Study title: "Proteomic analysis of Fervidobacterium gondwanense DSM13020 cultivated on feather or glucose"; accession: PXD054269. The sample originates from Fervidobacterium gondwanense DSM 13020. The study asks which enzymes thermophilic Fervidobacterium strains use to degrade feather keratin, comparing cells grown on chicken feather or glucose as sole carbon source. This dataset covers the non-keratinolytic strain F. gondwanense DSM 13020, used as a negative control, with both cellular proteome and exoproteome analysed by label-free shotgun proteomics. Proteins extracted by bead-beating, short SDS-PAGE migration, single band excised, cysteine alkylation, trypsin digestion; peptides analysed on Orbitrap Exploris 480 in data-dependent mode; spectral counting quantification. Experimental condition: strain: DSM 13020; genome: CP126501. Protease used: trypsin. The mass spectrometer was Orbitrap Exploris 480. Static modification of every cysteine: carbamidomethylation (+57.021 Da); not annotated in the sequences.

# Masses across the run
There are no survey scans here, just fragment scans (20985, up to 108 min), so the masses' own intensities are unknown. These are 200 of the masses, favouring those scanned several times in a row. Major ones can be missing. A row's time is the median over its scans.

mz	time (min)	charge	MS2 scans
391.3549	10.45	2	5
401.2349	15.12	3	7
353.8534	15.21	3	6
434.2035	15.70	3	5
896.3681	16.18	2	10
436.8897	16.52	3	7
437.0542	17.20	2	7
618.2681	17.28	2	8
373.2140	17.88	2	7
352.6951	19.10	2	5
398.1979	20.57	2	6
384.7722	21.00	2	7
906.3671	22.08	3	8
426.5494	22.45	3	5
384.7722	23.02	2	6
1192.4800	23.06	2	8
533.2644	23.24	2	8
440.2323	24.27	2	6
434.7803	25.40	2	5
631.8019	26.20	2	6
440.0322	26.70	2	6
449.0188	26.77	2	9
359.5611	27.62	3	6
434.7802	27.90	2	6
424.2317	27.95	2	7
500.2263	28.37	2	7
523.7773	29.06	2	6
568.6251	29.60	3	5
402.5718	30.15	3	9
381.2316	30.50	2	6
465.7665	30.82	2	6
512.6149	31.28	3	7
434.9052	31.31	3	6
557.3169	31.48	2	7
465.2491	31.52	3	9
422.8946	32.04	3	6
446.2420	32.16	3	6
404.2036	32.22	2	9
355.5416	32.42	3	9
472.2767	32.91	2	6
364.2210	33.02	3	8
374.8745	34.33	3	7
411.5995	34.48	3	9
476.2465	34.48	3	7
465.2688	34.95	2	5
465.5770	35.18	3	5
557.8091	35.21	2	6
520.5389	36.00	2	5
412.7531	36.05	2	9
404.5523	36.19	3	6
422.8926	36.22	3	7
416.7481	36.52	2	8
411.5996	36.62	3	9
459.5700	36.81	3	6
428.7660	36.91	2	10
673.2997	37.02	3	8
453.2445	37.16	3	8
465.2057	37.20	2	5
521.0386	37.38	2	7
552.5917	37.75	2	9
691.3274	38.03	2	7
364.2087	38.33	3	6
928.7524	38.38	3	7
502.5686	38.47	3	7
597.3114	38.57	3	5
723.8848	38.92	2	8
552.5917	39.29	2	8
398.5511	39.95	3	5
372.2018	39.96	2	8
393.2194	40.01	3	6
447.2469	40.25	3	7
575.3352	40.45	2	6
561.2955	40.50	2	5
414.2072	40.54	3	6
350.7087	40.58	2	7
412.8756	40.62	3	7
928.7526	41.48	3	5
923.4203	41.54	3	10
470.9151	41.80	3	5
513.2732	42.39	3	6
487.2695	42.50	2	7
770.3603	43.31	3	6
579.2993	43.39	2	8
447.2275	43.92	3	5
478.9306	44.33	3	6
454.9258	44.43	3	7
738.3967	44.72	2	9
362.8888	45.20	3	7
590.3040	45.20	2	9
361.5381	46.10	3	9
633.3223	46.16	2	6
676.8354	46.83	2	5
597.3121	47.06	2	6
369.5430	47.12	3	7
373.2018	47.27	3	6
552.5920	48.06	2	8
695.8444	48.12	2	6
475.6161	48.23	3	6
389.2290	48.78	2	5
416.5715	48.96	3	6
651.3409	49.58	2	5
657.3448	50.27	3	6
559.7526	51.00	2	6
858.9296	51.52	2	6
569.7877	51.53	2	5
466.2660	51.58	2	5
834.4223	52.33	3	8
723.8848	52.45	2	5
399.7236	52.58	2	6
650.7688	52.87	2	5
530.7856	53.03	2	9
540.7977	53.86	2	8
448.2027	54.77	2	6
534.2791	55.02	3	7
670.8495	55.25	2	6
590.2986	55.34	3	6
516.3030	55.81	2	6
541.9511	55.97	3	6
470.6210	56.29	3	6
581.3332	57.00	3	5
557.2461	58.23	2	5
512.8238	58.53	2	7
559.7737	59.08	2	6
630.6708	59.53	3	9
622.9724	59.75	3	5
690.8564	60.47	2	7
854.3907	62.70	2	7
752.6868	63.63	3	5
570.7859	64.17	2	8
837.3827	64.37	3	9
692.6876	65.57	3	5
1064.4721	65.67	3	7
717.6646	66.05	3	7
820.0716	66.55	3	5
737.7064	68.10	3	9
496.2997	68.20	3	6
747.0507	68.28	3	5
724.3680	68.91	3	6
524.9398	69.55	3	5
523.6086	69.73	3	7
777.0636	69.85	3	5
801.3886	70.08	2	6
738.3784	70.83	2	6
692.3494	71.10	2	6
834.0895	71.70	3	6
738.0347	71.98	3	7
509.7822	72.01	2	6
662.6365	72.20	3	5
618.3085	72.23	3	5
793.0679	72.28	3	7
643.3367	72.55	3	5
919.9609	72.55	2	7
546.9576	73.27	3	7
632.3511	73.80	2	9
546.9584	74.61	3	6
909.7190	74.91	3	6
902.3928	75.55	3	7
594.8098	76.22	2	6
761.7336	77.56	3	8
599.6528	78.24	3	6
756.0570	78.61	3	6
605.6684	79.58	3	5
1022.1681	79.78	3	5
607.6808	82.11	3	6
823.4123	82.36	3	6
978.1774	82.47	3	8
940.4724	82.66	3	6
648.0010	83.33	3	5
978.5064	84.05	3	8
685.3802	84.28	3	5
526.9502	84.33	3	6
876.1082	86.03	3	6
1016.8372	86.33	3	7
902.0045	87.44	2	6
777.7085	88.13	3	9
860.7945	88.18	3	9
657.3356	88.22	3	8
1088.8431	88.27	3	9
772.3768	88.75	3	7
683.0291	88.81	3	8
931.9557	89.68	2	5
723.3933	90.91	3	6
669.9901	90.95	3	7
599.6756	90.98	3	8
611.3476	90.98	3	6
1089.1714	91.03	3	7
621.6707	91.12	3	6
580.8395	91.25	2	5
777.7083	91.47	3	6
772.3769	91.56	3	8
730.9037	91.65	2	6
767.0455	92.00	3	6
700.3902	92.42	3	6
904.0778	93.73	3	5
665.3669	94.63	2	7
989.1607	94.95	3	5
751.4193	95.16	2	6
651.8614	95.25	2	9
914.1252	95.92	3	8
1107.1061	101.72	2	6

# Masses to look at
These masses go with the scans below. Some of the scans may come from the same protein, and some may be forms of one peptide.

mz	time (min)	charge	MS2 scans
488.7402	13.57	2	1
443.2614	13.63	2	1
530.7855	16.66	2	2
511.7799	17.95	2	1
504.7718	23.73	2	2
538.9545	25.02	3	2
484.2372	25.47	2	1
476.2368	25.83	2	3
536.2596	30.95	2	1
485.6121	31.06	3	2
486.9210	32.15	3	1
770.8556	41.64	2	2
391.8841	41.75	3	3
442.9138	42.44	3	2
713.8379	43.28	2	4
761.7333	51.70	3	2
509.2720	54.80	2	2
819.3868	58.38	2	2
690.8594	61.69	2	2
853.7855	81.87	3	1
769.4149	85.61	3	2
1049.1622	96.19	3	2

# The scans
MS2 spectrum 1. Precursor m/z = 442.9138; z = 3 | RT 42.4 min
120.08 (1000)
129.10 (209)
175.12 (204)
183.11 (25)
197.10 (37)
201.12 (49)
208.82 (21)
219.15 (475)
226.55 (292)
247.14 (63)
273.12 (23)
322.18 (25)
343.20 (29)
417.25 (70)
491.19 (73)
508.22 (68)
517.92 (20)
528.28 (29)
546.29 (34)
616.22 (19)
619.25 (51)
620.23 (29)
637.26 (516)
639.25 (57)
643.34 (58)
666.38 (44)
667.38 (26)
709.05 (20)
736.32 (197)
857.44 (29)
Peak assignments: 175.12: y1; 417.25: y3; 546.29: y4; 643.34: y5; 322.18: y5++; 857.44: y7; 528.28: y4-H2O; 666.38: b6-H2O; 667.38: b6-NH3; 201.12: a2
Match: EVLKVDPELER, 90%

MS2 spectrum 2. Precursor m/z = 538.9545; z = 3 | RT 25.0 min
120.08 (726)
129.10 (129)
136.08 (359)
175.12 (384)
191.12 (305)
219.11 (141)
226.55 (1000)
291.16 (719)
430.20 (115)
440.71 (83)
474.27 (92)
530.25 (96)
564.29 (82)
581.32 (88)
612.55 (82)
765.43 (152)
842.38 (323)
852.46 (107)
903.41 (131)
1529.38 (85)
Peak assignments: 175.12: y1; 765.43: y6; 852.46: y7; 474.27: b4; 120.08: imm F; 136.08: imm Y
Match: KPTFTSTSGYEIKR, 90%

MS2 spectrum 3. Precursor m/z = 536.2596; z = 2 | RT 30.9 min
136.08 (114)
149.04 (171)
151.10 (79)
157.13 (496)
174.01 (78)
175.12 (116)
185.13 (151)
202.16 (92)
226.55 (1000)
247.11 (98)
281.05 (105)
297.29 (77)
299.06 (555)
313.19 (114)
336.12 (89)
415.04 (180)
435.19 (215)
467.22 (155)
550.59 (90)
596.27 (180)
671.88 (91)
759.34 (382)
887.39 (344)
Peak assignments: 175.12: y1; 467.22: y3; 596.27: y4; 887.39: y6; 185.13: b2; 313.19: b3; 435.19: y6-H2O++; 157.13: a2; 136.08: imm Y
Match: ALQYEYER, 99%

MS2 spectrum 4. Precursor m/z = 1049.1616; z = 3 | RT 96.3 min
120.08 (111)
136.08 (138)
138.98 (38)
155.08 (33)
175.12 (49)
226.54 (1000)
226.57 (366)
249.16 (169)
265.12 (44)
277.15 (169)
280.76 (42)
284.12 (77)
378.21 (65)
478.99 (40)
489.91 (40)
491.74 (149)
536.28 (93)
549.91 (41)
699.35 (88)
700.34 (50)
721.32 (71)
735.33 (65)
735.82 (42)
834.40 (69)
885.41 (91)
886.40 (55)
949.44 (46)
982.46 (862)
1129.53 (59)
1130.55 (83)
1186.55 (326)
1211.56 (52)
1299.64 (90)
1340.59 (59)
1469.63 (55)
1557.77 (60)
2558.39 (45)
Peak assignments: 175.12: y1; 536.28: y4; 699.35: y5; 885.41: y7; 982.46: y8; 491.74: y8++; 1129.53: y9; 1186.55: y10; 1299.64: y11; 277.15: b2; 378.21: b3; 249.16: a2; 155.08: int PG; 265.12: int YT; 284.12: int PGE; 120.08: imm F; 136.08: imm Y
Match: LYTPEDIEHIDYVEEIGFPGEYPYTR, 90%

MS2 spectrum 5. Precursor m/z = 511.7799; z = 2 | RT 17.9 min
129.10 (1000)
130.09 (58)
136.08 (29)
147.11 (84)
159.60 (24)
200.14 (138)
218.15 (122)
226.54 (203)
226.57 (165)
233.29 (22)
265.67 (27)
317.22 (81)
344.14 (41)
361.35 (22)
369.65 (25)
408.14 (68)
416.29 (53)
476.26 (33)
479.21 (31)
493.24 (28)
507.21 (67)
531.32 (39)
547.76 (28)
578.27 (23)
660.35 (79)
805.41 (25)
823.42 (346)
Peak assignments: 147.11: y1; 218.15: y2; 317.22: y3; 416.29: y4; 531.32: y5; 660.35: y6; 823.42: y7; 476.26: y8++; 200.14: b2; 805.41: b7; 129.10: y1-H2O; 130.09: y1-NH3; 344.14: int EDV; 408.14: int YED; 507.21: int YEDV; 136.08: imm Y
Match: AKYEDVVAK, 99%

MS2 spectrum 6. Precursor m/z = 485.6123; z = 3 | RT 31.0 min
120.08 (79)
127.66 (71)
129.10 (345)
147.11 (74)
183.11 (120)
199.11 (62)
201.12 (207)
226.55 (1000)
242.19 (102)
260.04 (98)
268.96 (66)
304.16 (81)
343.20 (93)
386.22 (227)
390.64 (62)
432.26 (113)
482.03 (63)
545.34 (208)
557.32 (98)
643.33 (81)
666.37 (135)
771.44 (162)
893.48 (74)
Relative to scan 1, this peptide measures about 128.10 Da heavier. Moved by the same mass, divided by the ion's charge: scan 1's y3 to 545.34 (y4 here), y5 to 771.44 (y6 here), y5++ to 386.22 (y6++ here).
Peak assignments: 147.11: y1; 432.26: y3; 545.34: y4; 771.44: y6; 386.22: y6++; 557.32: y9++; 129.10: y1-H2O; 201.12: a2; 343.20: int KVD
Match: EVLKVDPELERK, 90%

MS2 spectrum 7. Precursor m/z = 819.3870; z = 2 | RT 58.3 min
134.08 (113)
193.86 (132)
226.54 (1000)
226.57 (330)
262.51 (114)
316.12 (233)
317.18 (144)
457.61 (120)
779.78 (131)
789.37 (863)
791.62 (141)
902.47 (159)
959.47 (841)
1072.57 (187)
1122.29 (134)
Peak assignments: 789.37: y7; 902.47: y8; 959.47: y9; 1072.57: y10; 316.12: int DEA
Match: SYDEALGLPTEESAR, 90%

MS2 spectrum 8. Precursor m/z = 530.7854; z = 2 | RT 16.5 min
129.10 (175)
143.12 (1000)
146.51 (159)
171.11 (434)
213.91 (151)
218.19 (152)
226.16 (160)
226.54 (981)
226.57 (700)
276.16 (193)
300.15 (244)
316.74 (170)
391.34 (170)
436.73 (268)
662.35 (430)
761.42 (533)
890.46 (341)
Peak assignments: 276.16: y2; 662.35: y5; 761.42: y6; 890.46: y7; 171.11: b2; 300.15: b3; 436.73: y7-H2O++; 143.12: a2
Match: GLEVEKETR, 99%

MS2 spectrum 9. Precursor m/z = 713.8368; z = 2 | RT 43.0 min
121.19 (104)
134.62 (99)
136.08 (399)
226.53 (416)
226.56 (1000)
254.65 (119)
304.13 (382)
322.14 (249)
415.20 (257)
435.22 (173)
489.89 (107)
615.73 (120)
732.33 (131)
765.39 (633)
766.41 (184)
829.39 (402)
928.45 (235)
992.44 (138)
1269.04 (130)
Peak assignments: 732.33: y6; 829.39: y7; 415.20: y7++; 992.44: y8; 322.14: b3; 435.22: b4; 765.39: y7-CH4SO; 928.45: y8-CH4SO; 304.13: b3-H2O; 136.08: imm Y
Match: GTYIYPPEPSM[Oxidation]R, 90%

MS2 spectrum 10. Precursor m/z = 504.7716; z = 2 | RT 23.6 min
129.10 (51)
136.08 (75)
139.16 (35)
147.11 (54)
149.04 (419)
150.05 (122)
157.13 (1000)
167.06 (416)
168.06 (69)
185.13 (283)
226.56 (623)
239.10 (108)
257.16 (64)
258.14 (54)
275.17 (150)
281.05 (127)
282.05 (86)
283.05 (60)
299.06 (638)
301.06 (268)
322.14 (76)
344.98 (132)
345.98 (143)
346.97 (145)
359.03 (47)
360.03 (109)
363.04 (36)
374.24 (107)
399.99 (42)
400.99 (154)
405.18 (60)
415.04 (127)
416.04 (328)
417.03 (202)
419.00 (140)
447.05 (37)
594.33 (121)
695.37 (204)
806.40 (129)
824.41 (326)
Peak assignments: 147.11: y1; 275.17: y2; 374.24: y3; 594.33: y5; 695.37: y6; 824.41: y7; 185.13: b2; 129.10: y1-H2O; 257.16: y2-H2O; 258.14: y2-NH3; 806.40: y7-H2O; 157.13: a2; 322.14: int TGY; 136.08: imm Y
Match: AIETGYVQK, 99%

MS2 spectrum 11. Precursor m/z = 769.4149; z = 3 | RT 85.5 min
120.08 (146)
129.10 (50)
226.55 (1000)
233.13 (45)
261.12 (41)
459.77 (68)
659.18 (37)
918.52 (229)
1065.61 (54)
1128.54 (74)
Peak assignments: 918.52: y8; 459.77: y8++; 1065.61: y9; 1128.54: b10; 129.10: y1-H2O; 120.08: imm F
Match: IKEVAQTDENLFPYVLEAVK, 60%

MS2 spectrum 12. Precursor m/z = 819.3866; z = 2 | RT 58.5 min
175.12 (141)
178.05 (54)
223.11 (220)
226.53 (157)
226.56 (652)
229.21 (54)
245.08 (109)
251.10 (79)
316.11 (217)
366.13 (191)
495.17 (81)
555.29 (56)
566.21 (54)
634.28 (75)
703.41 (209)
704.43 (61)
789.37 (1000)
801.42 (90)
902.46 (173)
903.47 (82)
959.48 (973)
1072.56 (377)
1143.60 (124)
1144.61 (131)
Same precursor as scan 7 and at about the same time. Recurring here: scan 7's y7, y8, y9 and y10.
Peak assignments: 175.12: y1; 789.37: y7; 902.46: y8; 959.48: y9; 1072.56: y10; 1143.60: y11; 251.10: b2; 366.13: b3; 495.17: b4; 566.21: b5; 223.11: a2; 245.08: int DE; 316.11: int DEA; 1144.61: y11 13C
Match: SYDEALGLPTEESAR, 99%

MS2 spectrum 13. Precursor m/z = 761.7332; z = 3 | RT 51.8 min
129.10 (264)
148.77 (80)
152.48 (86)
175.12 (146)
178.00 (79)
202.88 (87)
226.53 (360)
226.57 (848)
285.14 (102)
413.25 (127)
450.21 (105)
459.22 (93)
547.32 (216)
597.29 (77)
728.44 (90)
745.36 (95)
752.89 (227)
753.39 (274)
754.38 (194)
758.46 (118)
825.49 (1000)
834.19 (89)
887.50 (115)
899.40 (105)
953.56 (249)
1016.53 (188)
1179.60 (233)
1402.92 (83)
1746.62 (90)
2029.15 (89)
Peak assignments: 175.12: y1; 728.44: y6; 825.49: y7; 413.25: y7++; 953.56: y8; 285.14: b2; 597.29: b5-H2O; 899.40: b9-H2O; 450.21: b9-H2O++
Match: FHTQTGGSTLTAQQPLNNVIR, 90%

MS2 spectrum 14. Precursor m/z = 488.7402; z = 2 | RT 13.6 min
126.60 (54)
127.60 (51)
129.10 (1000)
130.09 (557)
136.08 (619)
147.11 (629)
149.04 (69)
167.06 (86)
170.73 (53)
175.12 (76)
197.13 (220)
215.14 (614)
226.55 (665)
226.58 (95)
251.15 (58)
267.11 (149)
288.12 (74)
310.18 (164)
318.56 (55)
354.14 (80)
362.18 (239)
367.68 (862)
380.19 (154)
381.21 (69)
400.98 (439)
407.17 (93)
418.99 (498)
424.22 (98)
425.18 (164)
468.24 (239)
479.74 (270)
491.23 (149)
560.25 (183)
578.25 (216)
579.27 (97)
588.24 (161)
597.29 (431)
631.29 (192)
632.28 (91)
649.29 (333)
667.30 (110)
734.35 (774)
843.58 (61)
Peak assignments: 147.11: y1; 310.18: y2; 381.21: y3; 468.24: y4; 597.29: y5; 734.35: y6; 367.68: y6++; 424.22: y7++; 380.19: b3; 667.30: b6; 129.10: y1-H2O; 130.09: y1-NH3; 579.27: y5-H2O; 362.18: b3-H2O; 491.23: b4-H2O; 578.25: b5-H2O; 649.29: b6-H2O; 215.14: a2; 479.74: p-H2O++; 251.15: int IH; 267.11: int HE; 288.12: int ESA; 354.14: int HES; 425.18: int HESA; 136.08: imm Y
Match: EIHESAYK, 99%

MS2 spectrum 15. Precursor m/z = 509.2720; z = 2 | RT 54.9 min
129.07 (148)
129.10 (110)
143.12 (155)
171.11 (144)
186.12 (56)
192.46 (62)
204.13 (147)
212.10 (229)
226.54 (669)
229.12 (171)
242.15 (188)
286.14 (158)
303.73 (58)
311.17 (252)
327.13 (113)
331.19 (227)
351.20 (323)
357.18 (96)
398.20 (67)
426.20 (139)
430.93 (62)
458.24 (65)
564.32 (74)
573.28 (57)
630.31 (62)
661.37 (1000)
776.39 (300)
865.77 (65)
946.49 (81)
Peak assignments: 204.13: y2; 351.20: y3; 564.32: y5; 661.37: y6; 331.19: y6++; 776.39: y7; 946.49: y9; 129.07: b2; 242.15: b3; 357.18: b4; 129.10: y1-H2O; 186.12: y2-H2O; 143.12: int GL-CO; 171.11: int GL; 212.10: int PN; 229.12: int LD; 286.14: int GLD; 311.17: int PNV; 327.13: int DPN; 426.20: int DPNV; 458.24: int PNVF
Match: AGLDPNVFGK, 99%

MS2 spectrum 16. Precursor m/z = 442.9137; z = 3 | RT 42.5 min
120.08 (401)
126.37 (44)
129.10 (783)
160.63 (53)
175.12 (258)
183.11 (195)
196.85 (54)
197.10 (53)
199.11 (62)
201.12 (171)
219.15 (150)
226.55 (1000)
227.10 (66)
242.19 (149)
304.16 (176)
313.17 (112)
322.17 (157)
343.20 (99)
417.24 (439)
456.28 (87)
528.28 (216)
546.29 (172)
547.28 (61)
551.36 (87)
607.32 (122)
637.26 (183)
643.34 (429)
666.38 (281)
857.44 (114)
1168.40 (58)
Same precursor as scan 1 and at about the same time. Shared peaks include that scan's y1, y3, y4, y5, y5++ and y7.
Peak assignments: 175.12: y1; 304.16: y2; 417.24: y3; 546.29: y4; 643.34: y5; 322.17: y5++; 857.44: y7; 528.28: y4-H2O; 313.17: y5-H2O++; 551.36: b5-H2O; 666.38: b6-H2O; 201.12: a2; 199.11: int PE-CO; 227.10: int PE; 242.19: int LK; 343.20: int KVD; 456.28: int LKVD
Match: EVLKVDPELER, 99%

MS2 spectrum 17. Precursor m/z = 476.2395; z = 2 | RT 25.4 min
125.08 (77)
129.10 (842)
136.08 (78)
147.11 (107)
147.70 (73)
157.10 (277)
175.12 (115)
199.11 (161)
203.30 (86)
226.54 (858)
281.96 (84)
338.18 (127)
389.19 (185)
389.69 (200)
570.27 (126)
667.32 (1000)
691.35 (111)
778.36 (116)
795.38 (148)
Peak assignments: 175.12: y1; 338.18: y2; 570.27: y4; 667.32: y5; 795.38: y6; 157.10: b2; 778.36: y6-NH3; 389.19: y6-H2O++; 129.10: a2; 199.11: int PT; 136.08: imm Y
Match: GVQPTMYR, 99%

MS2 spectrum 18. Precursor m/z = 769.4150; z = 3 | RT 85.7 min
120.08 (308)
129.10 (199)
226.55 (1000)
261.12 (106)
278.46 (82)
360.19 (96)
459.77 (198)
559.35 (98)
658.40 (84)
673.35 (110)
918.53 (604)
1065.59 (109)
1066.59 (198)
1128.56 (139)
Peak assignments: 559.35: y5; 918.53: y8; 459.77: y8++; 1065.59: y9; 1128.56: b10; 129.10: y1-H2O; 261.12: int PY; 360.19: int PYV; 673.35: int PYVLEA; 120.08: imm F
Match: IKEVAQTDENLFPYVLEAVK, 60%

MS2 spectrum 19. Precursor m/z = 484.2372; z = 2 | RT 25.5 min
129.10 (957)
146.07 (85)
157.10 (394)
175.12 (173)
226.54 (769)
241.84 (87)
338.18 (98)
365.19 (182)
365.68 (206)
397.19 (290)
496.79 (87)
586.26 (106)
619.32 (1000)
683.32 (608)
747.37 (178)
Compared with scan 17, this peptide measures about 16.00 Da heavier. Shared peaks include that scan's b2, y1 and y2. Shifted by that mass: that scan's y4 to 586.26, y5 to 683.32.
Peak assignments: 175.12: y1; 338.18: y2; 586.26: y4; 683.32: y5; 157.10: b2; 619.32: y5-CH4SO; 397.19: y6-H2O++; 365.19: b4-NH3; 129.10: a2
Match: GVQPTM[Oxidation]YR, 99%

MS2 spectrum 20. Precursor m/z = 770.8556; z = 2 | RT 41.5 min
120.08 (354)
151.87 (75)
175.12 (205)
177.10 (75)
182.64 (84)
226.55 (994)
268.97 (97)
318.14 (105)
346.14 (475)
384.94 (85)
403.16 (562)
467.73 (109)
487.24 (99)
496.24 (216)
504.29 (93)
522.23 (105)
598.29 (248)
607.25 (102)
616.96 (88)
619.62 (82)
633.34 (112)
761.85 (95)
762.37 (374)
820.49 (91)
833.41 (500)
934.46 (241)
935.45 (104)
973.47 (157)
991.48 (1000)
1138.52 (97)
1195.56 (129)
Peak assignments: 175.12: y1; 504.29: y4; 633.34: y5; 762.37: y6; 833.41: y7; 934.46: y8; 467.73: y8++; 991.48: y9; 496.24: y9++; 1195.56: y11; 598.29: y11++; 346.14: b3; 403.16: b4; 607.25: b6; 973.47: y9-H2O; 487.24: y9-H2O++; 318.14: a3; 761.85: p-H2O++; 120.08: imm F
Match: [Gln->pyro-Glu]-QYAGFGTAEESNKR, 99%

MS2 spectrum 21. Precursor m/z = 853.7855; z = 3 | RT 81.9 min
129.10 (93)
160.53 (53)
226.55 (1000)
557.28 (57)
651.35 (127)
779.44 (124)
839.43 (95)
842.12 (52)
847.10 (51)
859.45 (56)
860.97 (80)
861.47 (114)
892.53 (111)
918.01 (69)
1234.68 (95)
Peak assignments: 651.35: y5; 779.44: y6; 892.53: y7; 1234.68: y10; 860.97: y15++; 839.43: b8; 861.47: y15++ 13C
Match: [Gln->pyro-Glu]-QGVSQDKLSGTIQNDILKEYIAR, 60%

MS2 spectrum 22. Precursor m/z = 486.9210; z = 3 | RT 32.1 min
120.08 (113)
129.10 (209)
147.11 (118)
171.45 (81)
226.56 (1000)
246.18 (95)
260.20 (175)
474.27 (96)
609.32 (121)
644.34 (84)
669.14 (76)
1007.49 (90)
Peak assignments: 147.11: y1; 260.20: y2; 609.32: y5; 474.27: b4; 129.10: y1-H2O; 644.34: b6-H2O; 120.08: imm F
Match: KPTFTSTSGYEIK, 90%

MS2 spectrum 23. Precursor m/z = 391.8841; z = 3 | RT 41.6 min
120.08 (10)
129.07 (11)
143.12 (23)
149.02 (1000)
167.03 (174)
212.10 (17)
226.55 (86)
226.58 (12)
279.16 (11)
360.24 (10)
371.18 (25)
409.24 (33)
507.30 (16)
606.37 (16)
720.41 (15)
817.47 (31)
Against scan 15, the neutral mass is about 156.10 Da heavier. Recurring here: that scan's b2. Shifted by that mass, divided by the ion's charge: that scan's y2 to 360.24 (y3 here), y3 to 507.30 (y4 here), y5 to 720.41 (y6 here), y6 to 817.47 (y7 here), y6++ to 409.24 (y7++ here).
Peak assignments: 360.24: y3; 507.30: y4; 606.37: y5; 720.41: y6; 817.47: y7; 409.24: y7++; 129.07: b2; 120.08: imm F
Match: AGLDPNVFGKR, 90%

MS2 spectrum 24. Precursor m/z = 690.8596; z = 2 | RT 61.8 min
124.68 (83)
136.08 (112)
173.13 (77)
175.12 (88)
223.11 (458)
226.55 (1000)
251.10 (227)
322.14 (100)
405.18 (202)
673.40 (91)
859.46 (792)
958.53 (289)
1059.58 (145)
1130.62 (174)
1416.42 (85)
Peak assignments: 175.12: y1; 673.40: y6; 859.46: y8; 958.53: y9; 1059.58: y10; 1130.62: y11; 251.10: b2; 322.14: b3; 405.18: b4-H2O; 223.11: a2; 136.08: imm Y
Match: SYATVGEISNALR, 99%

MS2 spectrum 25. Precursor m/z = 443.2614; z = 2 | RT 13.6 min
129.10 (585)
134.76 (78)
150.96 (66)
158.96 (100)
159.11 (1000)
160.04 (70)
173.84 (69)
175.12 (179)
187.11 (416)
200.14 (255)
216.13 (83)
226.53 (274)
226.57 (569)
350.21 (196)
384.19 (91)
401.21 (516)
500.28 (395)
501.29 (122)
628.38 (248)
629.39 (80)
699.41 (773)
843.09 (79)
Peak assignments: 175.12: y1; 401.21: y3; 500.28: y4; 628.38: y5; 699.41: y6; 350.21: y6++; 187.11: b2; 384.19: y3-NH3; 159.11: a2; 200.14: int AK
Match: SVAKVPER, 99%

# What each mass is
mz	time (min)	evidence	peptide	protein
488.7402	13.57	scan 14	EIHESAYK	methylmalonyl-CoA mutase (A0A1M7RX91)
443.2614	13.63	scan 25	SVAKVPER	methylmalonyl-CoA mutase (A0A1M7RX91)
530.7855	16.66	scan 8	GLEVEKETR	gatB
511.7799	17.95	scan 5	AKYEDVVAK	methylmalonyl-CoA mutase (A0A1M7RX91)
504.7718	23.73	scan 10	AIETGYVQK	methylmalonyl-CoA mutase (A0A1M7RX91)
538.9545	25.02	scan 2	KPTFTSTSGYEIKR	methylmalonyl-CoA mutase (A0A1M7RX91)
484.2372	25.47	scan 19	GVQPTM[Oxidation]YR	methylmalonyl-CoA mutase (A0A1M7RX91)
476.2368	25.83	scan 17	GVQPTMYR	methylmalonyl-CoA mutase (A0A1M7RX91)
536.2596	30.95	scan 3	ALQYEYER	gatB
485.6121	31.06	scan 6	EVLKVDPELERK	methylmalonyl-CoA mutase (A0A1M7RX91)
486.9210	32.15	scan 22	KPTFTSTSGYEIK	methylmalonyl-CoA mutase (A0A1M7RX91)
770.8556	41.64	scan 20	[Gln->pyro-Glu]-QYAGFGTAEESNKR	methylmalonyl-CoA mutase (A0A1M7RX91)
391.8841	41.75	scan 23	AGLDPNVFGKR	methylmalonyl-CoA mutase (A0A1M7RX91)
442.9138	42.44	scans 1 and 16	EVLKVDPELER	methylmalonyl-CoA mutase (A0A1M7RX91)
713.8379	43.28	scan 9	GTYIYPPEPSM[Oxidation]R	methylmalonyl-CoA mutase (A0A1M7RX91)
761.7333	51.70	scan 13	FHTQTGGSTLTAQQPLNNVIR	methylmalonyl-CoA mutase (A0A1M7RX91)
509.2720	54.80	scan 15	AGLDPNVFGK	methylmalonyl-CoA mutase (A0A1M7RX91)
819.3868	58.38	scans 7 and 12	SYDEALGLPTEESAR	methylmalonyl-CoA mutase (A0A1M7RX91)
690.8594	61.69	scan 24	SYATVGEISNALR	methylmalonyl-CoA mutase (A0A1M7RX91)
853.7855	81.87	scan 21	[Gln->pyro-Glu]-QGVSQDKLSGTIQNDILKEYIAR (uncertain)	methylmalonyl-CoA mutase (A0A1M7RX91), if the peptide is right
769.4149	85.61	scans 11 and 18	IKEVAQTDENLFPYVLEAVK (uncertain)	methylmalonyl-CoA mutase (A0A1M7RX91), if the peptide is right
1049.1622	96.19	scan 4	LYTPEDIEHIDYVEEIGFPGEYPYTR	methylmalonyl-CoA mutase (A0A1M7RX91)

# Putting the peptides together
- Scans 1, 2, 4, 5, 6, 7, 9, 10, 12, 13, 14, 15, 16, 17, 19, 20, 22, 23, 24 and 25: 17 peptides of methylmalonyl-CoA mutase (SAMN02745226_00268, A0A1M7RX91). These scans cover residues 10-74, 82-95, 202-213, 267-277, 322-342, 362-376, 431-447, 475-486 and 530-542 of its 554 residues. Scans 11, 18 and 21 may belong here too.
- Scans 3 and 8: 2 peptides of Aspartyl/glutamyl-tRNA(Asn/Gln) amidotransferase subunit B (gatB, A0A1M7SV58). These scans cover residues 228-235 and 243-251 of its 477 residues.